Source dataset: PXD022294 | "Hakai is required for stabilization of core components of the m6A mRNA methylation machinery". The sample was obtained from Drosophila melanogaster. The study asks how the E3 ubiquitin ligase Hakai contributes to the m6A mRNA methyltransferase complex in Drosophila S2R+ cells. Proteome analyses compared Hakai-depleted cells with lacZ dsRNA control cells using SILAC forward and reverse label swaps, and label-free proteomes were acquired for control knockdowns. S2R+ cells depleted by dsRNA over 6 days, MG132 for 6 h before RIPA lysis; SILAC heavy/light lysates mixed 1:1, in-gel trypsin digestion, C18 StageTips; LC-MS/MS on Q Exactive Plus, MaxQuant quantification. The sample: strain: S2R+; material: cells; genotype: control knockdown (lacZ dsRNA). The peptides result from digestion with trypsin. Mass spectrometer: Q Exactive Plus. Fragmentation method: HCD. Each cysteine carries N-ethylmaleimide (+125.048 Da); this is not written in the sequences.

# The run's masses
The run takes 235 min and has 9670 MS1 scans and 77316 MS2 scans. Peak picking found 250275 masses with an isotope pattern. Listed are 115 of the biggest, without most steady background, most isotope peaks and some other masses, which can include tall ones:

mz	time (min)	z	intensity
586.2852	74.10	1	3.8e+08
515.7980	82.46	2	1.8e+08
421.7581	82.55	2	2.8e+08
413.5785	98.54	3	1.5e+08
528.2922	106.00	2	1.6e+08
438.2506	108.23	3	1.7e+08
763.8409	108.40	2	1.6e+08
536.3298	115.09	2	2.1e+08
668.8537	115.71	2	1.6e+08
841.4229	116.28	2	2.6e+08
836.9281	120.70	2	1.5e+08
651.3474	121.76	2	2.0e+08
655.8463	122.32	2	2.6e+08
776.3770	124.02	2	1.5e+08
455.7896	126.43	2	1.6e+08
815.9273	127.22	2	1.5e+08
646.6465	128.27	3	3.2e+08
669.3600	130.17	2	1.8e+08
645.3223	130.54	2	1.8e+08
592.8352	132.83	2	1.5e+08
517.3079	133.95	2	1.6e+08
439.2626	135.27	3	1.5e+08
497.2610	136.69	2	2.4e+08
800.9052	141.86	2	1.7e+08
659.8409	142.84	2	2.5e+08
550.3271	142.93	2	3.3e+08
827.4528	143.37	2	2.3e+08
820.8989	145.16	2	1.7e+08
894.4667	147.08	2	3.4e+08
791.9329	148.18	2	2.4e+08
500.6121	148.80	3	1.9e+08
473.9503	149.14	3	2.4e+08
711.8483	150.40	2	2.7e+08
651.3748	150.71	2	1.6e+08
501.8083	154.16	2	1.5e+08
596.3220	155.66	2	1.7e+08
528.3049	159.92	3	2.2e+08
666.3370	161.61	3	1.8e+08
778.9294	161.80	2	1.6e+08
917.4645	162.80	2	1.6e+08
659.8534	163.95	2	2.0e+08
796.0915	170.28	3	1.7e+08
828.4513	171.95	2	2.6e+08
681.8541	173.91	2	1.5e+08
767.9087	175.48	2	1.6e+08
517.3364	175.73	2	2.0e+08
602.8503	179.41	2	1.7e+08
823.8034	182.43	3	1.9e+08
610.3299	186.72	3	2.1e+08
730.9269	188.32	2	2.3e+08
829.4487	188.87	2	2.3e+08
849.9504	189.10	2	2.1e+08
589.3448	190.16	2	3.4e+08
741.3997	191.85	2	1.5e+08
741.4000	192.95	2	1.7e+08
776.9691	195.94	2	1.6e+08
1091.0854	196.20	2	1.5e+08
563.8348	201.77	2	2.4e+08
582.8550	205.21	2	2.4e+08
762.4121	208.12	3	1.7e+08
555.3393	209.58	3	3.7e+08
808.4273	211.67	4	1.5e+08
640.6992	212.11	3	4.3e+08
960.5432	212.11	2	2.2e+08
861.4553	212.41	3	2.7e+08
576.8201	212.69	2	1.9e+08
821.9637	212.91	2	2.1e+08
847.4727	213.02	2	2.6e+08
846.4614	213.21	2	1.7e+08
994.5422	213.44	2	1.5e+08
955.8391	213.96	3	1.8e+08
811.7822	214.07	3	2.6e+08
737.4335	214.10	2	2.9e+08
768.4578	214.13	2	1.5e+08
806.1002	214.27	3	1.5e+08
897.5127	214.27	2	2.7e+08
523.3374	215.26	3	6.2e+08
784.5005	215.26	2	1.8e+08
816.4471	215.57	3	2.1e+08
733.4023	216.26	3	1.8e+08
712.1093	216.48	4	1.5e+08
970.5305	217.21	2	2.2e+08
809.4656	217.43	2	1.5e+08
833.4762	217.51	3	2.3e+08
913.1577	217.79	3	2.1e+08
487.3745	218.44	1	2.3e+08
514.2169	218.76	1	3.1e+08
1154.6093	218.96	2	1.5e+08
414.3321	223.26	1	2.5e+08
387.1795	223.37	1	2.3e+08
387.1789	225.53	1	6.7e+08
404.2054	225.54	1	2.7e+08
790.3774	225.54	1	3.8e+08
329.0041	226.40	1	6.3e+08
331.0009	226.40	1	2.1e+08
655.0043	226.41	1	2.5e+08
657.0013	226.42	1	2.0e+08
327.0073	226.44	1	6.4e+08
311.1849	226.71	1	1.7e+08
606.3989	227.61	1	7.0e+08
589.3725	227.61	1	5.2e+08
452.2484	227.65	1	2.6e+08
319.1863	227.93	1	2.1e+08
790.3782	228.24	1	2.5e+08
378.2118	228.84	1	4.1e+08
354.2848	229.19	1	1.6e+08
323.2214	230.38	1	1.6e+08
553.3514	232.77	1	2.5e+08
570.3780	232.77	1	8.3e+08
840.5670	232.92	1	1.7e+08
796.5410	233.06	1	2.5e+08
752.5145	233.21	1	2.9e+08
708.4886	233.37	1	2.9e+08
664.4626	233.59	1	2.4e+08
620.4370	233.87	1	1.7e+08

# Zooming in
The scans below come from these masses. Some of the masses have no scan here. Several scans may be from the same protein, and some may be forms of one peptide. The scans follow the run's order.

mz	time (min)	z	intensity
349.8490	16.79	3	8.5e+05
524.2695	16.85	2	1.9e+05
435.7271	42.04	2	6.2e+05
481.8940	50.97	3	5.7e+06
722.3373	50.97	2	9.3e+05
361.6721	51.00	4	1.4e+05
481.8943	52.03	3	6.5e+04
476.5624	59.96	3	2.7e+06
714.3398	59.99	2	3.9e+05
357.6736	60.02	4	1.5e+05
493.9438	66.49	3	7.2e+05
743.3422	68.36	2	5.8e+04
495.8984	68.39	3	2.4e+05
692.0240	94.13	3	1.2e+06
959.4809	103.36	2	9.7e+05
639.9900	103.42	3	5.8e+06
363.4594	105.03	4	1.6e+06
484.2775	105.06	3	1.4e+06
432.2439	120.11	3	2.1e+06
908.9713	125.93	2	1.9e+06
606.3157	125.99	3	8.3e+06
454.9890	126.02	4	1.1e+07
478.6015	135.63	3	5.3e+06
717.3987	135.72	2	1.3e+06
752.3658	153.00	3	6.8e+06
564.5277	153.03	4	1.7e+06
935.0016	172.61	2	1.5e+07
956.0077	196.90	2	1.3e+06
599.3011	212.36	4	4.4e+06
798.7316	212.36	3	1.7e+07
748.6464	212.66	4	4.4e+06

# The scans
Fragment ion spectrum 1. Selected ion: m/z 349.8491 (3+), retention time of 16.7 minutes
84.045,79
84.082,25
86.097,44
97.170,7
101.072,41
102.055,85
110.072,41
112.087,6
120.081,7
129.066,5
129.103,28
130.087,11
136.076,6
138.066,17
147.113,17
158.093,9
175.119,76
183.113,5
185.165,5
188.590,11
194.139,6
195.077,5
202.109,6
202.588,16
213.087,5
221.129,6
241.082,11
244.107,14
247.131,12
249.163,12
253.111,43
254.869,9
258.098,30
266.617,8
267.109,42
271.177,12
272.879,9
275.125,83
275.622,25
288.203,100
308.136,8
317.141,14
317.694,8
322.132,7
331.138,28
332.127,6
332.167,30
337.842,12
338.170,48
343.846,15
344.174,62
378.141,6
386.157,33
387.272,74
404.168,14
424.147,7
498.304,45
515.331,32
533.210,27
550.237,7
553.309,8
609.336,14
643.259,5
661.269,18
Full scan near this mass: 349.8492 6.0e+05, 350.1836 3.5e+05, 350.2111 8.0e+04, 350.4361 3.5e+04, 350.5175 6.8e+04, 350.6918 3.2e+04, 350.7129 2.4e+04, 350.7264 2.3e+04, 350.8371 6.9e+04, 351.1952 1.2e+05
Fragment matches: 288.20 y(2), 102.06 imm. E, 275.13 b(2), 84.05 imm. E-H2O, 175.12 y(1), 387.27 y(3), 344.17 parent-NH3(3+), 498.30 y(4)-NH3, 86.10 imm. L/I, 267.11 b(4)(2+), 110.07 imm. H, 101.07 imm. Q, 386.16 b(3)-H2O, 515.33 y(4), 331.14 b(5)(2+), 533.21 b(4), 661.27 b(5), 138.07 b(2)(2+), 202.59 b(3)(2+), 343.85 parent-H2O(3+), 404.17 b(3), 247.13 a(2), 271.18 y(2)-NH3, 158.09 y(1)-NH3, 322.13 b(5)-H2O(2+), 112.09 imm. R-NH3, 194.14 y(3)(2+), 643.26 b(5)-H2O
Plausible peptides: {"HHEEQVLR": "secure, 99%"}
Protein: U5 small nuclear ribonucleoprotein 200 kDa helicase (Brr2, Q9VUV9)

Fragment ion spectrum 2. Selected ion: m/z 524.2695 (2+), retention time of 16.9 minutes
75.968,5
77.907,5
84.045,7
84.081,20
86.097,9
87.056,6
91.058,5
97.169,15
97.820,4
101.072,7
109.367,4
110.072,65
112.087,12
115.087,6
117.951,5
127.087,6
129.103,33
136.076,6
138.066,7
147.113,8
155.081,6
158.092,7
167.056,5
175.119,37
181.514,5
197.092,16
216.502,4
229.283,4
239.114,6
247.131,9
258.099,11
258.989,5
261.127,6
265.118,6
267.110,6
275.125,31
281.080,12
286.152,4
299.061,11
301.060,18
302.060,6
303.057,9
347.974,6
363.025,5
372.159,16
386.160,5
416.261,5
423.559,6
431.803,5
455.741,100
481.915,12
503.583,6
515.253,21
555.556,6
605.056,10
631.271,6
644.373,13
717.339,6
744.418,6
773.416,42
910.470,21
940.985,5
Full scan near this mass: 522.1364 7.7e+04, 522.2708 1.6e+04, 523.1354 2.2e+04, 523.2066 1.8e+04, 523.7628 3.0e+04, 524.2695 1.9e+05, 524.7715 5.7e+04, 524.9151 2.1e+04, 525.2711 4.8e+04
Same neutral mass as scan 1, in a different charge state and at about the same time. Shared peaks include scan 1's b(2), b(4)(2+) and y(1).
Fragment matches: 455.74 y(7)(2+), 110.07 imm. H, 773.42 y(6), 175.12 y(1), 275.13 b(2), 910.47 y(7), 372.16 b(6)-NH3(2+), 644.37 y(5), 112.09 imm. R-NH3, 247.13 a(2), 86.10 imm. L/I, 84.05 imm. E-H2O, 101.07 imm. Q, 158.09 y(1)-NH3, 267.11 b(4)(2+), 386.16 b(3)-H2O
Plausible peptides: {"HHEEQVLR": "secure, 98%"}
Protein: U5 small nuclear ribonucleoprotein 200 kDa helicase (Brr2, Q9VUV9)

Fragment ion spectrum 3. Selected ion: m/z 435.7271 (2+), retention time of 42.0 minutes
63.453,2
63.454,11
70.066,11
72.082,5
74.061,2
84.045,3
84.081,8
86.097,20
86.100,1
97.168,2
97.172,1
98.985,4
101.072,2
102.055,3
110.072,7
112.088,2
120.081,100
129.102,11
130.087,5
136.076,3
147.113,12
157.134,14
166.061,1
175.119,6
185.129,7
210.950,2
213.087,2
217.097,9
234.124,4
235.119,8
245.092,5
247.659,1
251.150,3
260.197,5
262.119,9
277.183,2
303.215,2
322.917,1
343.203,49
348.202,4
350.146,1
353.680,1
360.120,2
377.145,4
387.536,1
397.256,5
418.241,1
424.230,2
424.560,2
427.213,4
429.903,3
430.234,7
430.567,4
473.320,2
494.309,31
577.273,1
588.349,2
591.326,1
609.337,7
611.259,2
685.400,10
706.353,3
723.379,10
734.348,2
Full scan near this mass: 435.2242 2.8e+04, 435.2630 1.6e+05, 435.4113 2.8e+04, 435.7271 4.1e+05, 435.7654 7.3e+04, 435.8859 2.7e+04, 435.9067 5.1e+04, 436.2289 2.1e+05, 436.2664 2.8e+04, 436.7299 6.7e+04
Fragment matches: 120.08 imm. F, 494.31 y(4), 86.10 imm. L/I, 147.11 y(1), 70.07 imm. P, 129.10 y(1)-H2O, 723.38 y(6), 262.12 b(2), 84.08 imm. K-NH3, 235.12 int(PH), 609.34 y(5), 110.07 imm. H, 397.26 y(3), 130.09 y(1)-NH3, 245.09 b(2)-NH3, 260.20 y(2), 377.15 b(3), 348.20 int(PHI), 427.21 parent-NH3(2+), 234.12 a(2), 706.35 y(6)-NH3, 251.15 int(HI), 611.26 b(5), 360.12 b(3)-NH3, 213.09 int(DP), 591.33 y(5)-H2O, 247.66 y(4)(2+), 350.15 int(DPH), 353.68 y(6)-NH3(2+)
Plausible peptides: {"FNDPHIK": "secure, 99%"}
Protein: U5 small nuclear ribonucleoprotein 200 kDa helicase (Brr2, Q9VUV9)

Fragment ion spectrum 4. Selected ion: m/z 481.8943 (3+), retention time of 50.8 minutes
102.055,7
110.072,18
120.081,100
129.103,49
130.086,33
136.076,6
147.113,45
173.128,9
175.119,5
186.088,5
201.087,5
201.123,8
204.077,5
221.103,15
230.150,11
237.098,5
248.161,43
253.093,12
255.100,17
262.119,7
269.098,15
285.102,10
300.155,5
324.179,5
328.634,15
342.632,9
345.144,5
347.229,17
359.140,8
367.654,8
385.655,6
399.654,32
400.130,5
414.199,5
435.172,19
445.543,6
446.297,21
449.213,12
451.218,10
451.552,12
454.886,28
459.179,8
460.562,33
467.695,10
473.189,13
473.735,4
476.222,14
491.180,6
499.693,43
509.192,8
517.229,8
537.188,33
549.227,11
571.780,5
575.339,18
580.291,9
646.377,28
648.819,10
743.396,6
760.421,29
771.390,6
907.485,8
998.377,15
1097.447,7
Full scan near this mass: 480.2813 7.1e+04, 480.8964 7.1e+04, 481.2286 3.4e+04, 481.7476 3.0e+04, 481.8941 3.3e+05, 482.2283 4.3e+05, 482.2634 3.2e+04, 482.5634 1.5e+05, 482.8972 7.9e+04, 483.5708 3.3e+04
Fragment matches: 120.08 imm. F, 129.10 y(1)-H2O, 147.11 y(1), 499.69 b(8)(2+), 248.16 y(2), 130.09 y(1)-NH3, 460.56 parent-CH4SO(3+), 537.19 b(4), 399.65 b(6)(2+), 760.42 y(7), 646.38 y(6), 446.30 y(4), 435.17 b(7)(2+), 110.07 imm. H, 575.34 y(5), 347.23 y(3), 998.38 b(8), 269.10 b(4)(2+), 221.10 b(2)-CH4SO, 476.22 parent-NH3(3+), 473.19 b(4)-CH4SO, 253.09 int(HD), 549.23 b(9)(2+), 230.15 y(2)-H2O, 285.10 b(2), 648.82 y(11)(2+), 342.63 b(5)(2+), 173.13 int(VT-CO), 580.29 y(10)(2+), 201.12 int(VT), 907.49 y(8), 509.19 a(4), 262.12 int(FN), 1097.45 b(9), 102.06 imm. E, 743.40 y(7)-NH3, 491.18 b(8)-NH3(2+), 414.20 int(NAEV), 186.09 int(NA), 300.16 int(AEV), 201.09 int(AE), 571.78 y(10)-NH3(2+), 400.13 b(3)
Plausible peptides: {"M[Oxidation]HDHFNAEVVTK": "secure, 99%"}
Protein: U5 small nuclear ribonucleoprotein 200 kDa helicase (Brr2, Q9VUV9)

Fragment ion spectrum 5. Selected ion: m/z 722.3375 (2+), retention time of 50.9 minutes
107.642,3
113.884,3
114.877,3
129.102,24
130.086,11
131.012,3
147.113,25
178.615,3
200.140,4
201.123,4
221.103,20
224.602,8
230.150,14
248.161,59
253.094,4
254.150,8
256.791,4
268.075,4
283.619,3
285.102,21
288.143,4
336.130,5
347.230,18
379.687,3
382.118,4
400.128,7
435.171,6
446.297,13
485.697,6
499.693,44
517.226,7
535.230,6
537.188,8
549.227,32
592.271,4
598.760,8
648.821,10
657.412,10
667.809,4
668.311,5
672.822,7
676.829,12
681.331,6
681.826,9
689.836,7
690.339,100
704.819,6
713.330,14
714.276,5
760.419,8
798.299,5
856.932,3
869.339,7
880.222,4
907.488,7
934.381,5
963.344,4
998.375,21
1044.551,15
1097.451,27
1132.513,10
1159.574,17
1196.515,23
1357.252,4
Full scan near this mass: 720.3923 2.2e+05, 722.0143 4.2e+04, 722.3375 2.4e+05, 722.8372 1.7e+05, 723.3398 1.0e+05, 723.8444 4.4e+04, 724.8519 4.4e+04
Same neutral mass as scan 4, in a different charge state and at about the same time. Recurring here: that scan's b(9)(2+), y(1), y(2), y(3), y(4), y(7), y(8) and y(11)(2+).
Fragment matches: 690.34 parent-CH4SO(2+), 248.16 y(2), 499.69 b(8)(2+), 549.23 b(9)(2+), 1097.45 b(9), 147.11 y(1), 129.10 y(1)-H2O, 1196.52 b(10), 998.38 b(8), 285.10 b(2), 221.10 b(2)-CH4SO, 347.23 y(3), 1159.57 y(10), 1044.55 y(9), 713.33 parent-H2O(2+), 230.15 y(2)-H2O, 446.30 y(4), 130.09 y(1)-NH3, 648.82 y(11)(2+), 1132.51 b(10)-CH4SO, 760.42 y(7), 598.76 b(10)(2+), 537.19 b(4), 869.34 b(7), 907.49 y(8), 400.13 b(3), 435.17 b(7)(2+), 798.30 b(6), 934.38 b(8)-CH4SO, 336.13 b(3)-CH4SO, 382.12 b(3)-H2O, 253.09 int(HD), 201.12 int(VT)
Plausible peptides: {"M[Oxidation]HDHFNAEVVTK": "secure, 99%"}
Protein: U5 small nuclear ribonucleoprotein 200 kDa helicase (Brr2, Q9VUV9)

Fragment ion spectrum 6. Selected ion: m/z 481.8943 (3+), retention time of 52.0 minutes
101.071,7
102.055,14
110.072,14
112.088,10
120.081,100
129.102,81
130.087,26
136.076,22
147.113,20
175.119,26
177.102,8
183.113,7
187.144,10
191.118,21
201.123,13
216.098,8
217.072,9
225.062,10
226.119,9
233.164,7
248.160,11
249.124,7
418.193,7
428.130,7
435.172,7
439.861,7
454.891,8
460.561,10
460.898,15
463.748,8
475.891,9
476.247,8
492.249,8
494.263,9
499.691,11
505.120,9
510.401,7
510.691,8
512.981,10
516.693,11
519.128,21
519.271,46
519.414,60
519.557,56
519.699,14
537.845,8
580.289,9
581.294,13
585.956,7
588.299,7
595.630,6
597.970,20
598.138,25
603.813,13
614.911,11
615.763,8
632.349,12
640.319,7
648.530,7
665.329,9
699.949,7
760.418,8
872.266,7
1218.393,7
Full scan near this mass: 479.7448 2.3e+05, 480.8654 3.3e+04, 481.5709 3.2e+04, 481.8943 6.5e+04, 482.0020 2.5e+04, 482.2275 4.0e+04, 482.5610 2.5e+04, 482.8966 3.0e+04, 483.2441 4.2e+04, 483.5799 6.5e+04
The same precursor as scan 4. Shared peaks include that scan's b(7)(2+), b(8)(2+), y(1), y(2), y(7) and y(10)(2+).
Fragment matches: 120.08 imm. F, 129.10 y(1)-H2O, 130.09 y(1)-NH3, 147.11 y(1), 460.90 parent-CH4SO(3+) M+1, 102.06 imm. E, 110.07 imm. H, 248.16 y(2), 499.69 b(8)(2+), 460.56 parent-CH4SO(3+), 580.29 y(10)(2+), 475.89 parent-H2O(3+), 760.42 y(7), 435.17 b(7)(2+)
Plausible peptides: {"M[Oxidation]HDHFNAEVVTK": "secure, 99%"}
Protein: U5 small nuclear ribonucleoprotein 200 kDa helicase (Brr2, Q9VUV9)

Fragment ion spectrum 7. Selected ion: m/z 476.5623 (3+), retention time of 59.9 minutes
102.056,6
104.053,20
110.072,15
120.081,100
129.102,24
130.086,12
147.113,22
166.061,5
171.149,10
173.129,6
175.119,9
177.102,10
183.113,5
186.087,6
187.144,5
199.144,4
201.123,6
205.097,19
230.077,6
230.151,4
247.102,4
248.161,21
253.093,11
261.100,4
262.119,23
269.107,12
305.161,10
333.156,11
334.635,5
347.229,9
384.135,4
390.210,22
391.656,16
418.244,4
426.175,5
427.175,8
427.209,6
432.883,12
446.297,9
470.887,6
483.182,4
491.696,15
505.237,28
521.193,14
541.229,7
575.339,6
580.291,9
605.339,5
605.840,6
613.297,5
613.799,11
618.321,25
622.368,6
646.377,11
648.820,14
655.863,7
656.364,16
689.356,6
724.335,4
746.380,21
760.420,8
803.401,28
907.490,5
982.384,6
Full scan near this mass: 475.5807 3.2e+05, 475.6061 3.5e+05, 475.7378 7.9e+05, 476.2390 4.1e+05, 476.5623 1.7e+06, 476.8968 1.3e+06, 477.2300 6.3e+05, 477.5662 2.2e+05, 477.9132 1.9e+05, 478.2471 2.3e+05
Compared with scan 5, this peptide measures about 16.00 Da lighter. The peaks in common include scan 5's y(1), y(2), y(3), y(4), y(7), y(8) and y(11)(2+). Shifted by that mass, divided by the ion's charge: that scan's b(2) to 269.11, b(3) to 384.14, b(4) to 521.19, b(7)(2+) to 427.18, b(8) to 982.38.
Fragment matches: 120.08 imm. F, 129.10 y(1)-H2O, 147.11 y(1), 248.16 y(2), 104.05 imm. M, 391.66 b(6)(2+), 110.07 imm. H, 491.70 b(8)(2+), 648.82 y(11)(2+), 521.19 b(4), 130.09 y(1)-NH3, 269.11 b(2), 432.88 y(11)(3+), 253.09 int(HD), 646.38 y(6), 171.15 int(VV-CO), 580.29 y(10)(2+), 446.30 y(4), 347.23 y(3), 760.42 y(7), 427.18 b(7)(2+), 541.23 b(9)(2+), 470.89 parent-NH3(3+), 201.12 int(VT), 102.06 imm. E, 982.38 b(8), 186.09 int(NA), 173.13 int(VT-CO), 575.34 y(5), 183.11 int(VT-H2O), 334.64 b(5)(2+), 907.49 y(8), 230.15 y(2)-H2O, 483.18 b(8)-NH3(2+), 384.14 b(3), 199.14 int(VV), 261.10 b(4)(2+)
Plausible peptides: {"MHDHFNAEVVTK": "secure, 99%"}
Protein: U5 small nuclear ribonucleoprotein 200 kDa helicase (Brr2, Q9VUV9)
Probable co-eluting peptide: FGGALDGSAR (2+, m/z 475.74): 175.12 y(1), 205.10 b(2), 262.12 b(3), 333.16 b(4), 390.21 y(4), 505.24 y(5), 618.32 y(6), 689.36 y(7), 746.38 y(8), 803.40 y(9)

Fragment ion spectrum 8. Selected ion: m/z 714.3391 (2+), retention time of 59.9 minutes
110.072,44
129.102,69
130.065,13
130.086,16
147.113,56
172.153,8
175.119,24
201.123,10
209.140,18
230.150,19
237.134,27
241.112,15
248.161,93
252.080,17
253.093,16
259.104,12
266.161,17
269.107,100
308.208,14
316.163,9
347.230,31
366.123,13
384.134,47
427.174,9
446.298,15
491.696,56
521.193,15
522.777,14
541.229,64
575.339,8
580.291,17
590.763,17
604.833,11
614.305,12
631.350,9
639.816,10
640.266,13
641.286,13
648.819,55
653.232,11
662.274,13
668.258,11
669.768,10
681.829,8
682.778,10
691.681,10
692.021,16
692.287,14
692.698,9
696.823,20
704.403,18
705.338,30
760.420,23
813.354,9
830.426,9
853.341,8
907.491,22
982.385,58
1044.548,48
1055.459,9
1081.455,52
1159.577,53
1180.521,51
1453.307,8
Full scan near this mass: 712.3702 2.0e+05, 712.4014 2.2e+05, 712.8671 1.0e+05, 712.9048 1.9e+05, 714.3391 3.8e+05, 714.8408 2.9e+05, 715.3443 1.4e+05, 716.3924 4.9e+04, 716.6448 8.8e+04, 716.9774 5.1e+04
Same neutral mass as scan 7, in a different charge state and at about the same time. The peaks in common include scan 7's y(2), y(3), y(4), y(5), y(7), y(8), y(10)(2+) and y(11)(2+).
Fragment matches: 269.11 b(2), 248.16 y(2), 129.10 y(1)-H2O, 541.23 b(9)(2+), 982.39 b(8), 147.11 y(1), 491.70 b(8)(2+), 648.82 y(11)(2+), 1159.58 y(10), 1081.46 b(9), 1180.52 b(10), 1044.55 y(9), 384.13 b(3), 110.07 imm. H, 347.23 y(3), 705.34 parent-H2O(2+), 760.42 y(7), 907.49 y(8), 230.15 y(2)-H2O, 590.76 b(10)(2+), 580.29 y(10)(2+), 130.09 y(1)-NH3, 253.09 int(HD), 446.30 y(4), 521.19 b(4), 241.11 a(2), 522.78 y(9)(2+), 641.29 b(11)(2+), 640.27 a(5), 366.12 b(3)-H2O, 668.26 b(5), 639.82 y(11)-H2O(2+), 201.12 int(VT), 427.17 b(7)(2+), 853.34 b(7), 575.34 y(5)
Plausible peptides: {"MHDHFNAEVVTK": "secure, 99%"}
Protein: U5 small nuclear ribonucleoprotein 200 kDa helicase (Brr2, Q9VUV9)

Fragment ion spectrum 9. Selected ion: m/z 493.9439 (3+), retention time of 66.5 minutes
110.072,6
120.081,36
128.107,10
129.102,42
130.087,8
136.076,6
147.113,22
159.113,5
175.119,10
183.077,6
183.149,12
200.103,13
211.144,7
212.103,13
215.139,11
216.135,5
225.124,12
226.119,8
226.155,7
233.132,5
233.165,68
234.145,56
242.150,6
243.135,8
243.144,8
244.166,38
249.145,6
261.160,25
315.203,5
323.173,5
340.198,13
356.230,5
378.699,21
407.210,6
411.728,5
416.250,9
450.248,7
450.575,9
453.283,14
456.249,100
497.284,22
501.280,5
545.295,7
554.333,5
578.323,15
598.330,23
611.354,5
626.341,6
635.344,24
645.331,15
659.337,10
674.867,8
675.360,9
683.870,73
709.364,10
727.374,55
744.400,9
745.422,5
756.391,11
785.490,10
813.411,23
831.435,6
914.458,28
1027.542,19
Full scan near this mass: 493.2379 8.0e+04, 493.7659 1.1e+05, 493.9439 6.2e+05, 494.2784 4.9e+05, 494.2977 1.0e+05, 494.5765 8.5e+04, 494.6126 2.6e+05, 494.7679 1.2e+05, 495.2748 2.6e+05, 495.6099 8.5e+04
Fragment matches: 456.25 y(13)(3+), 683.87 y(13)(2+), 129.10 y(1)-H2O, 244.17 y(2), 914.46 y(9), 635.34 y(12)(2+), 813.41 y(8), 147.11 y(1), 378.70 y(7)(2+), 1027.54 y(10), 578.32 y(11)(2+), 453.28 b(4), 340.20 int(PNK), 183.15 a(2), 756.39 y(7), 659.34 y(6), 675.36 y(13)-NH3(2+), 416.25 y(4), 674.87 y(13)-H2O(2+), 130.09 y(1)-NH3, 545.30 y(5), 226.16 y(2)-H2O, 211.14 b(2), 407.21 y(8)(2+), 626.34 y(12)-H2O(2+), 315.20 y(3), 554.33 int(PNKLT), 356.23 int(NKL), 611.35 int(PNKLTG)
Plausible peptides: {"LPNKLTGPNETAPK": "secure, 99%"}
Protein: U5 small nuclear ribonucleoprotein 200 kDa helicase (Brr2, Q9VUV9)

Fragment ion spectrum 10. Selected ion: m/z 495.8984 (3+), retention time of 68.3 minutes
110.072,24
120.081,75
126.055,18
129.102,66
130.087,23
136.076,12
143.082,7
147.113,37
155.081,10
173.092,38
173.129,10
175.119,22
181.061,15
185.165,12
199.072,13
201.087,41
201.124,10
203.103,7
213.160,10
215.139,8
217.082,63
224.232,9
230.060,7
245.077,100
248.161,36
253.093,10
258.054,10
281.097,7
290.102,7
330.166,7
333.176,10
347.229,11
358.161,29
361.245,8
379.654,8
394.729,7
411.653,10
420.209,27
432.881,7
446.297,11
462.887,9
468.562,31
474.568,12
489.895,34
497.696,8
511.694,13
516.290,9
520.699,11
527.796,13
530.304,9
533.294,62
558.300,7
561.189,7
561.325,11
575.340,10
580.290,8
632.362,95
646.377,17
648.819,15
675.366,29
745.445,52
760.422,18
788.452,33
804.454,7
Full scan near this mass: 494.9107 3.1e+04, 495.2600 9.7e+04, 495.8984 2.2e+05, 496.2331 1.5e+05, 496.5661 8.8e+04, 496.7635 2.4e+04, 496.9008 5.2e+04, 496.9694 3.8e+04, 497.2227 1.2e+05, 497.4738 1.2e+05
Compared with scan 4, the neutral mass is about 42.01 Da heavier. Shared peaks include that scan's y(2), y(3), y(4), y(5), y(6), y(7), y(10)(2+) and y(11)(2+). Moved by the same mass, divided by the ion's charge: scan 4's b(4)(2+) to 290.10, b(8)(2+) to 520.70.
Fragment matches: 120.08 imm. F, 129.10 y(1)-H2O, 147.11 y(1), 248.16 y(2), 489.90 parent-H2O(3+), 110.07 imm. H, 130.09 y(1)-NH3, 760.42 y(7), 646.38 y(6), 648.82 y(11)(2+), 511.69 b(8)-H2O(2+), 474.57 parent-CH4SO(3+), 446.30 y(4), 347.23 y(3), 520.70 b(8)(2+), 575.34 y(5), 411.65 b(6)-H2O(2+), 215.14 y(4)-NH3(2+), 580.29 y(10)(2+), 432.88 y(11)(3+), 281.10 b(4)-H2O(2+), 561.19 b(4)-H2O, 290.10 b(4)(2+)
Plausible peptides: {"[Acetyl]-M[Oxidation]HDHFNAEVVTK": "probable, 85%"}
Protein: U5 small nuclear ribonucleoprotein 200 kDa helicase (Brr2, Q9VUV9)

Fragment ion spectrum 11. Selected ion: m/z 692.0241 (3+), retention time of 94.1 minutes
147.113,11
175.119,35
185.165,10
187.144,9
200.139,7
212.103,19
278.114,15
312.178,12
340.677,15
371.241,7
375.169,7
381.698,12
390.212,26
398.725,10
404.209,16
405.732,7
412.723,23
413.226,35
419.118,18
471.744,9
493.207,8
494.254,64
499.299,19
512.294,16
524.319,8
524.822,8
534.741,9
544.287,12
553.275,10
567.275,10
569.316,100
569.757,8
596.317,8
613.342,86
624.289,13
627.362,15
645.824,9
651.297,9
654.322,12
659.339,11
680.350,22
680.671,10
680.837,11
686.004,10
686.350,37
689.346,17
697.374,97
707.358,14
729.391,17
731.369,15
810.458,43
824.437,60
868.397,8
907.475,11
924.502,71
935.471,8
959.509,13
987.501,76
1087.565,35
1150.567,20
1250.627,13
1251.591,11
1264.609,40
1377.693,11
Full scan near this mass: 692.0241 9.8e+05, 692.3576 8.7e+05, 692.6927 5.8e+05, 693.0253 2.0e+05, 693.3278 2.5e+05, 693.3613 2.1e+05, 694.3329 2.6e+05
Fragment matches: 569.32 y(5), 697.37 y(6), 613.34 b(5), 987.50 b(8), 924.50 y(8), 494.25 b(8)(2+), 824.44 b(7), 810.46 y(7), 1264.61 b(10), 686.35 parent-NH3(3+), 1087.57 y(9), 413.23 y(3), 175.12 y(1), 412.72 b(7)(2+), 680.35 y(6)-NH3, 1150.57 b(9), 499.30 b(4), 212.10 int(NP), 689.35 b(11)(2+), 404.21 b(7)-NH3(2+), 512.29 y(4), 278.11 int(NY), 340.68 y(6)-NH3(2+), 731.37 y(12)(2+), 959.51 a(8), 1250.63 y(10), 624.29 b(10)-NH3(2+), 312.18 y(2), 544.29 y(9)(2+), 1377.69 b(11), 907.48 y(8)-NH3, 680.84 b(11)-NH3(2+), 567.28 b(9)-NH3(2+), 596.32 b(5)-NH3, 375.17 int(PNY), 371.24 b(3), 405.73 y(7)(2+)
Plausible peptides: {"RLTQNPNYYNLQGVTHR": "secure, 99%"}
Protein: U5 small nuclear ribonucleoprotein 200 kDa helicase (Brr2, Q9VUV9)

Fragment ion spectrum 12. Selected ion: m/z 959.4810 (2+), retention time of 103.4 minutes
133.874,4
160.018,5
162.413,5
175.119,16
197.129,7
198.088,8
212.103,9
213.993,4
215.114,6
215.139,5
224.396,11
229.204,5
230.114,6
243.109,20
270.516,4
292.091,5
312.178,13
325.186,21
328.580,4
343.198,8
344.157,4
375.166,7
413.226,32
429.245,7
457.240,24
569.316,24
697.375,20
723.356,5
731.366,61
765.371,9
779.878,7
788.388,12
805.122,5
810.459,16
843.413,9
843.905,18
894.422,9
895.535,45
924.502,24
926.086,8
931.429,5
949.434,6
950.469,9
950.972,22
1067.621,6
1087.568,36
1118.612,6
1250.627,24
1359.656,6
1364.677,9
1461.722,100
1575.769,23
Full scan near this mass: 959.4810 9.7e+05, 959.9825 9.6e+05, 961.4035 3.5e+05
Compared with scan 11, this peptide measures about 156.10 Da lighter. Recurring here: that scan's y(3), y(5), y(6), y(7), y(8), y(9), y(10) and y(12)(2+). Shifted by that mass: scan 11's b(3) to 215.14 (b(2) here), b(4) to 343.20 (b(3) here), b(5) to 457.24 (b(4) here).
Fragment matches: 1461.72 y(12), 731.37 y(12)(2+), 1087.57 y(9), 413.23 y(3), 569.32 y(5), 924.50 y(8), 457.24 b(4), 1250.63 y(10), 1575.77 y(13), 950.97 parent-NH3(2+), 325.19 b(3)-H2O, 243.11 int(QN), 697.38 y(6), 843.91 y(14)-NH3(2+), 810.46 y(7), 175.12 y(1), 312.18 y(2), 788.39 y(13)(2+), 843.41 y(14)-H2O(2+), 950.47 parent-H2O(2+), 212.10 int(NP), 894.42 y(15)-NH3(2+), 1364.68 y(11), 343.20 b(3), 779.88 y(13)-NH3(2+), 197.13 b(2)-H2O, 429.25 a(4), 375.17 int(PNY), 230.11 int(TQ), 215.11 int(QN-CO), 215.14 b(2), 344.16 int(TQN)
Plausible peptides: {"LTQNPNYYNLQGVTHR": "secure, 99%"}
Protein: U5 small nuclear ribonucleoprotein 200 kDa helicase (Brr2, Q9VUV9)

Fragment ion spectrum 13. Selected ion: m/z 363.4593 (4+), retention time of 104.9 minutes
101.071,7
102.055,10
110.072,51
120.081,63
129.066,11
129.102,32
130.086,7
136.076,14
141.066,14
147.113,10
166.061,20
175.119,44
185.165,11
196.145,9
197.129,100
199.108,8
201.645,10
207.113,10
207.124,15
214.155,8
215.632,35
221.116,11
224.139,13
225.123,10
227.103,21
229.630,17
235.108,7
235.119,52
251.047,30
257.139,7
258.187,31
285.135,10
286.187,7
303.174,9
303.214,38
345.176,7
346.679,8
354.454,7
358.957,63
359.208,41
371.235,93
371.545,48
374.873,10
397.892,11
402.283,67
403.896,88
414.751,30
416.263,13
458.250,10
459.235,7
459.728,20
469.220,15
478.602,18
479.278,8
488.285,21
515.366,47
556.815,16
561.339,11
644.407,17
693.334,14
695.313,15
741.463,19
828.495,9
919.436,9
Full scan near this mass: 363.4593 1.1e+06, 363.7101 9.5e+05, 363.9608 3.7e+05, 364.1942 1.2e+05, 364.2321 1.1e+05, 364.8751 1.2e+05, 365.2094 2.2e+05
Fragment matches: 371.24 y(6)(2+), 403.90 y(10)(3+), 402.28 y(3), 120.08 imm. F, 358.96 parent-H2O(4+), 235.12 int(PH), 110.07 imm. H, 371.55 y(9)(3+), 515.37 y(4), 175.12 y(1), 359.21 parent-H2O(4+) M+1, 303.21 y(2), 258.19 y(4)(2+), 414.75 y(7)(2+), 488.29 y(8)(2+), 227.10 int(PE), 459.73 b(8)-H2O(2+), 741.46 y(6), 229.63 b(4)-H2O(2+), 644.41 y(5), 556.82 y(9)(2+), 207.12 int(PH-CO), 695.31 int(PHFSPE), 469.22 int(PHFS), 693.33 b(6)-NH3, 224.14 b(2)-H2O, 207.11 int(FS-CO), 225.12 b(2)-NH3, 102.06 imm. E, 201.65 y(3)(2+), 458.25 b(4)-H2O, 285.14 int(HF), 828.50 y(7), 303.17 y(10)(4+), 919.44 b(8)-NH3, 346.68 b(6)-H2O(2+), 214.16 a(2), 199.11 int(PE-CO), 479.28 y(8)-H2O(2+), 101.07 a(1), 459.24 b(4)-NH3, 286.19 y(2)-NH3, 257.14 int(HF-CO), 235.11 int(FS)
Plausible peptides: {"QLPHFSPEIVKR": "secure, 99%"}
Protein: U5 small nuclear ribonucleoprotein 200 kDa helicase (Brr2, Q9VUV9)

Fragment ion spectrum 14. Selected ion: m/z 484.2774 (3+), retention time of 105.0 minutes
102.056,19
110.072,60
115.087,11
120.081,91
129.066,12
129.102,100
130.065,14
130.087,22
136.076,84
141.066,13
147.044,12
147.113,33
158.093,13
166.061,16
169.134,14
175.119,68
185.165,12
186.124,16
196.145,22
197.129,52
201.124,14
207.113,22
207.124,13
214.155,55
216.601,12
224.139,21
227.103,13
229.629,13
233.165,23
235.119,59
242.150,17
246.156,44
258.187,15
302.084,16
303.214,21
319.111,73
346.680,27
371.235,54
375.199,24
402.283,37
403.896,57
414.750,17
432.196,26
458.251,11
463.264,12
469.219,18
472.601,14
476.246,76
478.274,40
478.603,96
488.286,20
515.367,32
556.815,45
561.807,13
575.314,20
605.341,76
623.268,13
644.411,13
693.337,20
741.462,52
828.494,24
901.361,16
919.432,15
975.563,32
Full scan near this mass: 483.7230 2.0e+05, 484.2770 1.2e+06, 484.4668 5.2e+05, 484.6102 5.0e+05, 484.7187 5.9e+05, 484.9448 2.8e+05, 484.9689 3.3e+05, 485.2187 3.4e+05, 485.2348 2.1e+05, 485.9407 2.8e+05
Same neutral mass as scan 13, at another charge and at about the same time. Shared peaks include scan 13's y(5), y(6), y(6)(2+), y(7), y(7)(2+), y(8)(2+), y(9)(2+) and y(10)(3+).
Fragment matches: 478.60 parent-NH3(3+), 120.08 imm. F, 605.34 y(10)(2+), 175.12 y(1), 110.07 imm. H, 235.12 int(PH), 403.90 y(10)(3+), 214.16 a(2), 371.24 y(6)(2+), 741.46 y(6), 556.82 y(9)(2+), 478.27 parent-H2O(3+), 402.28 y(3), 515.37 y(4), 975.56 y(8), 346.68 b(6)-H2O(2+), 828.49 y(7), 224.14 b(2)-H2O, 303.21 y(2), 693.34 b(6)-NH3, 488.29 y(8)(2+), 102.06 imm. E, 469.22 int(PHFS), 242.15 b(2), 414.75 y(7)(2+), 919.43 b(8)-NH3, 258.19 y(4)(2+), 229.63 b(4)-H2O(2+), 158.09 y(1)-NH3, 207.12 int(PH-CO), 227.10 int(PE), 644.41 y(5), 458.25 b(4)-H2O
Plausible peptides: {"QLPHFSPEIVKR": "secure, 99%"}
Protein: U5 small nuclear ribonucleoprotein 200 kDa helicase (Brr2, Q9VUV9)

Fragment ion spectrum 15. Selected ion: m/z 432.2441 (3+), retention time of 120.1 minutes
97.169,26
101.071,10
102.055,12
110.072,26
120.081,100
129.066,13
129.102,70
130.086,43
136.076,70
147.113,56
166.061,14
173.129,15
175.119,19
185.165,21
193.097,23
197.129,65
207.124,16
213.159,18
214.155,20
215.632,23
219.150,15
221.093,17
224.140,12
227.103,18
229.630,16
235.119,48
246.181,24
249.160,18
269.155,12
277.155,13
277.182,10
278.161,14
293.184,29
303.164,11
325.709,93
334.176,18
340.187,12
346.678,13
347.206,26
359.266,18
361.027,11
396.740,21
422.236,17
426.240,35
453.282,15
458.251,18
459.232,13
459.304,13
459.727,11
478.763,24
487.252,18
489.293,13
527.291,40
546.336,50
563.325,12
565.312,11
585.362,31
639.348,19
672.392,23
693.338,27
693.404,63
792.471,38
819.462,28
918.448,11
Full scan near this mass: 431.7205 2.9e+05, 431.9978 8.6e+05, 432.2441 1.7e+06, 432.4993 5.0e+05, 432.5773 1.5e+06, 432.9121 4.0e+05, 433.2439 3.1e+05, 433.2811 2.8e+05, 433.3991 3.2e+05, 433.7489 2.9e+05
Compared with scan 13, the neutral mass is about 156.10 Da lighter. Shifted by that mass, divided by the ion's charge: scan 13's y(2) to 147.11 (y(1) here), y(3) to 246.18 (y(2) here), y(4) to 359.27 (y(3) here), y(6) to 585.36 (y(5) here), y(6)(2+) to 293.18 (y(5)(2+) here).
Fragment matches: 120.08 imm. F, 129.10 y(1)-H2O, 147.11 y(1), 130.09 y(1)-NH3, 527.29 y(9)(2+), 426.24 parent-H2O(3+), 585.36 y(5), 293.18 y(5)(2+), 819.46 y(7), 693.34 b(6)-NH3, 110.07 imm. H, 478.76 y(8)(2+), 246.18 y(2), 672.39 y(6), 214.16 a(2), 458.25 b(4)-H2O, 359.27 y(3), 229.63 b(4)-H2O(2+), 459.23 b(4)-NH3, 346.68 b(6)-H2O(2+), 102.06 imm. E, 340.19 int(PEI), 224.14 b(2)-H2O, 459.73 b(8)-H2O(2+), 303.16 b(5)-H2O(2+), 918.45 b(8)-H2O, 101.07 a(1)
Plausible peptides: {"QLPHFSPEIVK": "secure, 99%"}
Protein: U5 small nuclear ribonucleoprotein 200 kDa helicase (Brr2, Q9VUV9)

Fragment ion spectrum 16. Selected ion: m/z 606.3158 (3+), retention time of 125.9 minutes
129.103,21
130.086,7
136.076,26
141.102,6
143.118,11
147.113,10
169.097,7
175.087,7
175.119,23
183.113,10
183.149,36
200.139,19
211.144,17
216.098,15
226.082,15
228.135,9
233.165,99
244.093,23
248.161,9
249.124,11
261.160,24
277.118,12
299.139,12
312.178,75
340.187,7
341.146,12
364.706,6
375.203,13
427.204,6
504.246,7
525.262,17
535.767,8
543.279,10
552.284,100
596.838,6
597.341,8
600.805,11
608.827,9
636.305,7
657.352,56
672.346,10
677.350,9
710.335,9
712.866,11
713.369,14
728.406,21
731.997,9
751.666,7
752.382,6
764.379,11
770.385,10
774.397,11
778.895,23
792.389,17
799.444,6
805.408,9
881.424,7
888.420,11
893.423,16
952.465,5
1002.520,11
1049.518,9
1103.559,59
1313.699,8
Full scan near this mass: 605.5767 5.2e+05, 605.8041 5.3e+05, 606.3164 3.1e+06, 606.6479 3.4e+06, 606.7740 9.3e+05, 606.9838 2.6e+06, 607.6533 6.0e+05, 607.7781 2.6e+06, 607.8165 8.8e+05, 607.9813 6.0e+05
Fragment matches: 552.28 y(9)(2+), 233.17 a(2), 312.18 y(2), 1103.56 y(9), 657.35 y(11)(2+), 183.15 int(PL-CO), 261.16 b(2), 175.12 y(1), 244.09 int(NE), 778.90 y(13)(2+), 200.14 int(IN-CO), 211.14 int(PL), 893.42 y(7), 226.08 int(NE-H2O), 216.10 int(NE-CO), 713.37 y(12)-H2O(2+) M+1, 375.20 b(3), 341.15 int(NEP), 712.87 y(12)-H2O(2+), 764.38 y(6), 543.28 y(9)-H2O(2+), 770.39 y(13)-NH3(2+), 677.35 y(5), 608.83 y(10)(2+), 228.14 int(IN), 1313.70 y(11), 340.19 int(EPL), 504.25 b(4), 427.20 y(3)
Plausible peptides: {"FINEPLPIESHLDHR": "secure, 99%"}
Protein: U5 small nuclear ribonucleoprotein 200 kDa helicase (Brr2, Q9VUV9)

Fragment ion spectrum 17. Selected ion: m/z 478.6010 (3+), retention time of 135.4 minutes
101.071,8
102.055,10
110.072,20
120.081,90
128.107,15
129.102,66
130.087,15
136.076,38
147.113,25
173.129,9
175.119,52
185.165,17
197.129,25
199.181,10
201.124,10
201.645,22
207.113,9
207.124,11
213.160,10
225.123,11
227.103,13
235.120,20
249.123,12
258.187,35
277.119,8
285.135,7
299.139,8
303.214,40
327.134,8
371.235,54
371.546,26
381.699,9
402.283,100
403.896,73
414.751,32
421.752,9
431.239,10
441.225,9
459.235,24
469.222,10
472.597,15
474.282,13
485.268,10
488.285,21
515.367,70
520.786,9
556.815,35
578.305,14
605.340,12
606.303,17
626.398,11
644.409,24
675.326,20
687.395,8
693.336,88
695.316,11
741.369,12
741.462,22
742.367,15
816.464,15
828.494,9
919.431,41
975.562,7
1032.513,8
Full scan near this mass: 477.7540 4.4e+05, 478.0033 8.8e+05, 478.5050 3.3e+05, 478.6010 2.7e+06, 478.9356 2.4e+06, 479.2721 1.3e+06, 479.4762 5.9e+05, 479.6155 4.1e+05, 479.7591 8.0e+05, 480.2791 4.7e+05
Relative to scan 13, the neutral mass is about 17.03 Da lighter. The peaks in common include scan 13's y(6), y(6)(2+), y(7), y(7)(2+), y(8)(2+), y(9)(2+), y(9)(3+) and y(10)(3+).
Fragment matches: 402.28 y(3), 120.08 imm. F, 693.34 b(6), 403.90 y(10)(3+), 515.37 y(4), 371.24 y(6)(2+), 175.12 y(1), 919.43 b(8), 303.21 y(2), 556.82 y(9)(2+), 258.19 y(4)(2+), 414.75 y(7)(2+), 371.55 y(9)(3+), 197.13 a(2), 459.24 b(4), 644.41 y(5), 741.46 y(6), 201.65 y(3)(2+), 488.29 y(8)(2+), 110.07 imm. H, 235.12 int(PH), 675.33 b(6)-H2O, 606.30 b(5), 185.17 int(IV-CO), 472.60 parent-H2O(3+), 578.31 a(5), 227.10 int(PE), 605.34 y(10)(2+), 695.32 int(PHFSPE), 225.12 b(2), 626.40 y(5)-H2O, 207.12 int(PH-CO), 469.22 int(PHFS), 431.24 a(4), 102.06 imm. E, 213.16 int(IV), 441.23 b(4)-H2O, 828.49 y(7), 207.11 b(2)-H2O, 1032.51 b(9), 101.07 imm. Q, 285.14 int(HF), 975.56 y(8)
Plausible peptides: {"[Gln->pyro-Glu]-QLPHFSPEIVKR": "secure, 99%"}
Protein: U5 small nuclear ribonucleoprotein 200 kDa helicase (Brr2, Q9VUV9)

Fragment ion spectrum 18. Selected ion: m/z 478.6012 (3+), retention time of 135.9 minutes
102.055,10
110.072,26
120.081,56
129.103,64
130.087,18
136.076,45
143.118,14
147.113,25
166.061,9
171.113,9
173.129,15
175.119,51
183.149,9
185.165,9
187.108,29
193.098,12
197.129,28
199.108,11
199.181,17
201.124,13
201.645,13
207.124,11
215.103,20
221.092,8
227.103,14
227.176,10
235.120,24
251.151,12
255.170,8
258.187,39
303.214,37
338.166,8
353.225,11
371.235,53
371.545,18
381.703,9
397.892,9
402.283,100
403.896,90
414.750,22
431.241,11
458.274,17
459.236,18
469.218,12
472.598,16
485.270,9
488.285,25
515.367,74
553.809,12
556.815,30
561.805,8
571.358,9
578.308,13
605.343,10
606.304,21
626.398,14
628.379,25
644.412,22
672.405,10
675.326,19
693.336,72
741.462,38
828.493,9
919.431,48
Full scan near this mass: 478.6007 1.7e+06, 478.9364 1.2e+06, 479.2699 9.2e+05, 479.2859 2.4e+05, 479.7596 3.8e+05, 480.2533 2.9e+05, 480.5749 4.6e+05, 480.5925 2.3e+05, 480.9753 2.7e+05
The same precursor as scan 17 and at about the same time. The peaks in common include that scan's y(6)(2+), y(7), y(7)(2+), y(8)(2+), y(9)(2+), y(9)(3+), y(10)(2+) and y(10)(3+).
Fragment matches: 402.28 y(3), 403.90 y(10)(3+), 515.37 y(4), 693.34 b(6), 120.08 imm. F, 371.24 y(6)(2+), 175.12 y(1), 919.43 b(8), 258.19 y(4)(2+), 741.46 y(6), 303.21 y(2), 556.82 y(9)(2+), 197.13 a(2), 110.07 imm. H, 488.29 y(8)(2+), 235.12 int(PH), 644.41 y(5), 414.75 y(7)(2+), 606.30 b(5), 675.33 b(6)-H2O, 371.55 y(9)(3+), 459.24 b(4), 472.60 parent-H2O(3+), 626.40 y(5)-H2O, 227.10 int(PE), 201.65 y(3)(2+), 578.31 a(5), 469.22 int(PHFS), 207.12 int(PH-CO), 431.24 a(4), 199.11 int(PE-CO), 102.06 imm. E, 605.34 y(10)(2+), 828.49 y(7), 338.17 b(6)-H2O(2+)
Plausible peptides: {"[Gln->pyro-Glu]-QLPHFSPEIVKR": "secure, 99%"}
Protein: U5 small nuclear ribonucleoprotein 200 kDa helicase (Brr2, Q9VUV9)

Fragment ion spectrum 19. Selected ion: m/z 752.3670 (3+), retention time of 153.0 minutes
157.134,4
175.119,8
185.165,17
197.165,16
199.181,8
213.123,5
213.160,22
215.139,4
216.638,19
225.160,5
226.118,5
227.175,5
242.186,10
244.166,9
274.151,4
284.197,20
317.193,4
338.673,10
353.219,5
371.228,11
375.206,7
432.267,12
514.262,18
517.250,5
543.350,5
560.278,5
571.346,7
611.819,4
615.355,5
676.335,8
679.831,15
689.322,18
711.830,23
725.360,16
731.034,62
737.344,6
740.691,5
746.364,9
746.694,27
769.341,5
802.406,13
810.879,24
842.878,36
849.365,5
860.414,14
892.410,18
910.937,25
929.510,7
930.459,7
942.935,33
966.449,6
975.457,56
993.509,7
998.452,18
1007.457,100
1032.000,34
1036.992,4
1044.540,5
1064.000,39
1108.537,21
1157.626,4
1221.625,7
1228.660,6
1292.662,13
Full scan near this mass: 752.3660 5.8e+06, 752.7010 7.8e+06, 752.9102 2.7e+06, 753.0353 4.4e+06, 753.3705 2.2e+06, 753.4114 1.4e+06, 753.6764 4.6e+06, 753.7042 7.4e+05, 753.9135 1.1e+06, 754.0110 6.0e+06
Fragment matches: 1007.46 y(16)(2+), 731.03 parent-CH4SO(3+), 975.46 y(16)-CH4SO(2+), 1064.00 y(17)(2+), 842.88 y(13)(2+), 1032.00 y(17)-CH4SO(2+), 942.94 y(15)(2+), 746.69 parent-NH3(3+), 910.94 y(15)-CH4SO(2+), 810.88 y(13)-CH4SO(2+), 711.83 y(11)(2+), 216.64 y(3)(2+), 998.45 y(16)-H2O(2+), 892.41 y(14)(2+), 679.83 y(11)-CH4SO(2+), 860.41 y(14)-CH4SO(2+), 432.27 y(3), 371.23 b(3), 338.67 y(5)(2+), 242.19 b(2), 746.36 parent-H2O(3+), 676.34 y(5), 175.12 y(1), 571.35 b(5), 737.34 y(12)-CH4SO(2+), 353.22 b(3)-H2O, 225.16 b(2)-NH3, 769.34 y(12)(2+), 543.35 a(5), 517.25 y(8)(2+), 274.15 y(4)(2+)
Plausible peptides: {"KIETVFDIM[Oxidation]ELEDEDRTR": "secure, 99%"}
Protein: U5 small nuclear ribonucleoprotein 200 kDa helicase (Brr2, Q9VUV9)

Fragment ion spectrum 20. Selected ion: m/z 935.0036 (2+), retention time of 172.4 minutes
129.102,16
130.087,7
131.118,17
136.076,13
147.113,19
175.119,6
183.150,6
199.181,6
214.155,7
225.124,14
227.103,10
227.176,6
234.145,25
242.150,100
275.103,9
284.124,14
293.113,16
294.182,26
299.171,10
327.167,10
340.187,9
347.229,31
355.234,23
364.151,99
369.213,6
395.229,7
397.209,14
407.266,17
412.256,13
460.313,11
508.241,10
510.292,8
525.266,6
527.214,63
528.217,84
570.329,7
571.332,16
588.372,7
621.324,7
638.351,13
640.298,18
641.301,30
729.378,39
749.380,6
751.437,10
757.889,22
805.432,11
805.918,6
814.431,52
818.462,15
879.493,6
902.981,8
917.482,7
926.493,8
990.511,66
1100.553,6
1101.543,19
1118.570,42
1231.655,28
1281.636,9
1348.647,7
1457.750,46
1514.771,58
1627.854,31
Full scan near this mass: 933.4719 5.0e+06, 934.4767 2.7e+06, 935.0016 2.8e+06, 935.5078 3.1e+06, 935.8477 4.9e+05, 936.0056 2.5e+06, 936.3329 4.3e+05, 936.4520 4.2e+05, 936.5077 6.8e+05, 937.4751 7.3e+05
Fragment matches: 242.15 b(2), 990.51 y(9), 1514.77 y(14), 814.43 y(15)(2+), 1457.75 y(13), 1118.57 y(10), 729.38 y(13)(2+), 1627.85 y(15), 347.23 y(3), 1231.66 y(11), 234.15 y(2), 355.23 b(3), 757.89 y(14)(2+), 1101.54 y(10)-NH3, 147.11 y(1), 640.30 int(PELQGD), 129.10 y(1)-H2O, 818.46 y(7), 284.12 int(GPE), 397.21 int(LGPE), 225.12 b(2)-NH3, 638.35 b(6), 412.26 b(4), 460.31 y(4), 805.43 y(15)-H2O(2+), 299.17 int(QLG), 751.44 b(7), 227.10 int(PE), 340.19 int(PEL), 1281.64 b(12), 926.49 parent-NH3(2+), 214.16 a(2), 395.23 b(4)-NH3, 621.32 b(6)-NH3, 588.37 y(5), 130.09 y(1)-NH3, 199.18 int(IL-CO), 525.27 int(PELQG), 227.18 int(IL), 805.92 y(15)-NH3(2+), 1100.55 y(10)-H2O, 749.38 y(14)-NH3(2+), 879.49 b(8)
Plausible peptides: {"LQLGPELQGDTEQILSK": "secure, 99%"}
Protein: U5 small nuclear ribonucleoprotein 200 kDa helicase (Brr2, Q9VUV9)

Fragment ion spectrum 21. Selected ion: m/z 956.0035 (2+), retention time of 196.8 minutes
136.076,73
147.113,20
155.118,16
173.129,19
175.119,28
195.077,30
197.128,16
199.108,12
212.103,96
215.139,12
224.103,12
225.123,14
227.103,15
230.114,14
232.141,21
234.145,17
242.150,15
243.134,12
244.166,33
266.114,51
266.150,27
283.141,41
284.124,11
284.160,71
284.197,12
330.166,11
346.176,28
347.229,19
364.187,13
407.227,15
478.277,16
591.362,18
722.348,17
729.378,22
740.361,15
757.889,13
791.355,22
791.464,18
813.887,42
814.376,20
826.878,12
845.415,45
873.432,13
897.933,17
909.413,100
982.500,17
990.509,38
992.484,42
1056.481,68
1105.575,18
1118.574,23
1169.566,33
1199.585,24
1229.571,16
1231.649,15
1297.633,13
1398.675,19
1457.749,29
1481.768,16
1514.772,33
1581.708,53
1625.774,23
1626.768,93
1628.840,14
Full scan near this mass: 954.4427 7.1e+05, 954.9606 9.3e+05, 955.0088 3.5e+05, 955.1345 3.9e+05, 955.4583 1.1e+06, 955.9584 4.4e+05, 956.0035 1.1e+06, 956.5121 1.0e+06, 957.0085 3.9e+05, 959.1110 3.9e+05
Against scan 20, the neutral mass is about 42.00 Da heavier. The peaks in common include scan 20's y(3), y(9), y(10), y(11), y(13), y(13)(2+), y(14) and y(14)(2+).
Fragment matches: 284.16 b(2), 990.51 y(9), 1514.77 y(14), 1457.75 y(13), 266.15 b(2)-H2O, 1118.57 y(10), 729.38 y(13)(2+), 147.11 y(1), 347.23 y(3), 234.15 y(2), 1231.65 y(11), 757.89 y(14)(2+)
Plausible peptides: {"[Acetyl]-LQLGPELQGDTEQILSK": "favoured, 70%"}
Protein: U5 small nuclear ribonucleoprotein 200 kDa helicase (Brr2, Q9VUV9), if the peptide is right

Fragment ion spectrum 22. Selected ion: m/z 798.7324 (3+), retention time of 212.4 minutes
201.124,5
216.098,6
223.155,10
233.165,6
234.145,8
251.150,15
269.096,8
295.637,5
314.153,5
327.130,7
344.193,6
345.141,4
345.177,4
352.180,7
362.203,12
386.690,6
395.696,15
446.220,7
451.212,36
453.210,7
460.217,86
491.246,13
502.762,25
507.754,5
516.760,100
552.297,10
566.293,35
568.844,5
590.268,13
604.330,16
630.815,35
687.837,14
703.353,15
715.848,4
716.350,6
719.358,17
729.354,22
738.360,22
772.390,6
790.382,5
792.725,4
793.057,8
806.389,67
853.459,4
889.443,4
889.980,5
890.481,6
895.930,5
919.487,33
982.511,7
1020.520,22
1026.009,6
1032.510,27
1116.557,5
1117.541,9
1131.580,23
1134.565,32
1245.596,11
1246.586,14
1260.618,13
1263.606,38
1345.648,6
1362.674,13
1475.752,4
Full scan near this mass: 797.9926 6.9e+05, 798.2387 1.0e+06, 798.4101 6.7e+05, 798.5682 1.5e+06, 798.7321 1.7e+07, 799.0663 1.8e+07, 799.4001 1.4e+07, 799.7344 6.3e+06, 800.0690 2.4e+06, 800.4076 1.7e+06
Fragment matches: 516.76 b(9)(2+), 460.22 b(8)(2+), 806.39 y(7), 1263.61 y(11), 451.21 b(8)-H2O(2+), 566.29 b(10)(2+), 630.82 b(11)(2+), 1134.57 y(10), 1032.51 b(9), 1131.58 b(10), 729.35 b(13)-H2O(2+), 1020.52 y(9), 738.36 b(13)(2+), 719.36 y(6), 604.33 y(5), 395.70 b(7)(2+), 703.35 b(6), 251.15 b(2), 1246.59 y(11)-NH3, 687.84 b(12)(2+), 1362.67 y(12), 491.25 y(4), 1260.62 b(11), 590.27 b(5), 362.20 y(3), 1245.60 y(11)-H2O, 223.16 a(2), 1117.54 y(10)-NH3, 234.15 y(2), 793.06 parent-NH3(3+), 327.13 int(ENT-H2O), 453.21 b(4), 352.18 b(6)(2+), 386.69 b(7)-H2O(2+), 1345.65 y(12)-NH3, 344.19 y(3)-H2O, 216.10 int(NT), 201.12 int(LS), 790.38 b(7), 507.75 b(9)-H2O(2+), 895.93 b(16)(2+), 1116.56 y(10)-H2O, 295.64 b(5)(2+), 1475.75 y(13), 345.18 y(3)-NH3, 345.14 int(ENT), 792.73 parent-H2O(3+)
Plausible peptides: {"HLSDHLSELVENTLSDLEQSK": "secure, 99%"}
Protein: U5 small nuclear ribonucleoprotein 200 kDa helicase (Brr2, Q9VUV9)

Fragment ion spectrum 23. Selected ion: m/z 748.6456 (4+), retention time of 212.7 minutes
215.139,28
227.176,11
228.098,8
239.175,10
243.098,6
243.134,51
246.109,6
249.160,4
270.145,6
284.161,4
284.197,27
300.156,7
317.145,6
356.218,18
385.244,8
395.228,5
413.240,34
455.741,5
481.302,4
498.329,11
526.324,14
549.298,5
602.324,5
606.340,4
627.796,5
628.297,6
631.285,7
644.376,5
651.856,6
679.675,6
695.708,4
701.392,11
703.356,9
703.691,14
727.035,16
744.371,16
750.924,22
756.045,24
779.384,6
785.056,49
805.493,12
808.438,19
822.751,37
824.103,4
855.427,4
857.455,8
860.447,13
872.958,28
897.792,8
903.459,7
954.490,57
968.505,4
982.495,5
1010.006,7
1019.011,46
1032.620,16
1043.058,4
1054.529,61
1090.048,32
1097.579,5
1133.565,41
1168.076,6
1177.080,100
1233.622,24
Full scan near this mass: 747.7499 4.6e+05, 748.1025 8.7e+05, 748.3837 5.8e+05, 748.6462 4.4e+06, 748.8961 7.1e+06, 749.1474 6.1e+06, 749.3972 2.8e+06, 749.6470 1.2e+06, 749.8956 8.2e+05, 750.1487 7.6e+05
Fragment matches: 1177.08 y(20)(2+), 1054.53 y(17)(2+), 954.49 y(15)(2+), 243.13 int(LE), 785.06 y(20)(3+), 1019.01 y(16)(2+), 1133.57 y(19)(2+), 822.75 y(21)(3+), 413.24 b(4), 1090.05 y(18)(2+), 215.14 int(LE-CO), 872.96 y(14)(2+), 284.20 b(3), 1233.62 y(21)(2+), 756.05 y(19)(3+), 750.92 y(12)(2+), 808.44 y(13)(2+), 356.22 int(LLE), 727.04 y(18)(3+), 526.32 b(5), 703.69 y(17)(3+) M+1, 860.45 y(22)(3+), 498.33 a(5), 227.18 int(LL), 701.39 y(11)(2+), 703.36 y(17)(3+), 385.24 a(4), 228.10 int(SSA-H2O), 1010.01 y(16)-H2O(2+), 903.46 y(23)(3+), 246.11 int(SSA), 1168.08 y(20)-H2O(2+), 651.86 y(10)(2+), 679.68 y(16)(3+), 317.15 int(SSAA), 395.23 b(4)-H2O, 455.74 y(7)(2+), 644.38 y(5), 602.32 y(9)(2+)
Plausible peptides: {"GLLEIISSAAEYEDVVVRHHEEQVLR": "secure, 99%"}
Protein: U5 small nuclear ribonucleoprotein 200 kDa helicase (Brr2, Q9VUV9)

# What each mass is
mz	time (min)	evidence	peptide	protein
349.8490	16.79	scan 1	HHEEQVLR	Brr2
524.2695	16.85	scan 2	HHEEQVLR	Brr2
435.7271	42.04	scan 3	FNDPHIK	Brr2
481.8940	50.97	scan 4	M[Oxidation]HDHFNAEVVTK	Brr2
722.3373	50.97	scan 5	M[Oxidation]HDHFNAEVVTK	Brr2
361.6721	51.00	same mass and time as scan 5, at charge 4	M[Oxidation]HDHFNAEVVTK	Brr2
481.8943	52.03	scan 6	M[Oxidation]HDHFNAEVVTK	Brr2
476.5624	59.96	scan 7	MHDHFNAEVVTK	Brr2
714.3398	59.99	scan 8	MHDHFNAEVVTK	Brr2
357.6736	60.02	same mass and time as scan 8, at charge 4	MHDHFNAEVVTK	Brr2
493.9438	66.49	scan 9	LPNKLTGPNETAPK	Brr2
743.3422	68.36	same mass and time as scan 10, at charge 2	[Acetyl]-M[Oxidation]HDHFNAEVVTK	Brr2
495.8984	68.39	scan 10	[Acetyl]-M[Oxidation]HDHFNAEVVTK	Brr2
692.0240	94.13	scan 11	RLTQNPNYYNLQGVTHR	Brr2
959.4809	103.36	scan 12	LTQNPNYYNLQGVTHR	Brr2
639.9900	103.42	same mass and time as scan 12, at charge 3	LTQNPNYYNLQGVTHR	Brr2
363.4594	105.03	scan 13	QLPHFSPEIVKR	Brr2
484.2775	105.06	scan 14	QLPHFSPEIVKR	Brr2
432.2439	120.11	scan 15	QLPHFSPEIVK	Brr2
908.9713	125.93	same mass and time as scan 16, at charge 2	FINEPLPIESHLDHR	Brr2
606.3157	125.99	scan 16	FINEPLPIESHLDHR	Brr2
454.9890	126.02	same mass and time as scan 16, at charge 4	FINEPLPIESHLDHR	Brr2
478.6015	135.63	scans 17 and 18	[Gln->pyro-Glu]-QLPHFSPEIVKR	Brr2
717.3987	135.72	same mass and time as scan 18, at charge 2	[Gln->pyro-Glu]-QLPHFSPEIVKR	Brr2
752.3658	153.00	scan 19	KIETVFDIM[Oxidation]ELEDEDRTR	Brr2
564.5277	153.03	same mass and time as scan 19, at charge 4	KIETVFDIM[Oxidation]ELEDEDRTR	Brr2
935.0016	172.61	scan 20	LQLGPELQGDTEQILSK	Brr2
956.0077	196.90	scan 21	[Acetyl]-LQLGPELQGDTEQILSK (uncertain)	Brr2, if the peptide is right
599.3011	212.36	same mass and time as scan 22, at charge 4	HLSDHLSELVENTLSDLEQSK	Brr2
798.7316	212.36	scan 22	HLSDHLSELVENTLSDLEQSK	Brr2
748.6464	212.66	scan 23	GLLEIISSAAEYEDVVVRHHEEQVLR	Brr2

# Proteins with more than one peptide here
- Scans 1, 2, 3, 4, 5, 6, 7, 8, 9, 10, 11, 12, 13, 14, 15, 16, 17, 18, 19, 20, 22 and 23: 13 peptides of U5 small nuclear ribonucleoprotein 200 kDa helicase (Brr2, Q9VUV9). These scans cover residues 1716-1742, 1762-1799, 1843-1868, 1874-1894, 1906-1922, 1966-1977 and 1982-1999 of its 2142 residues. Scan 21 may belong here too.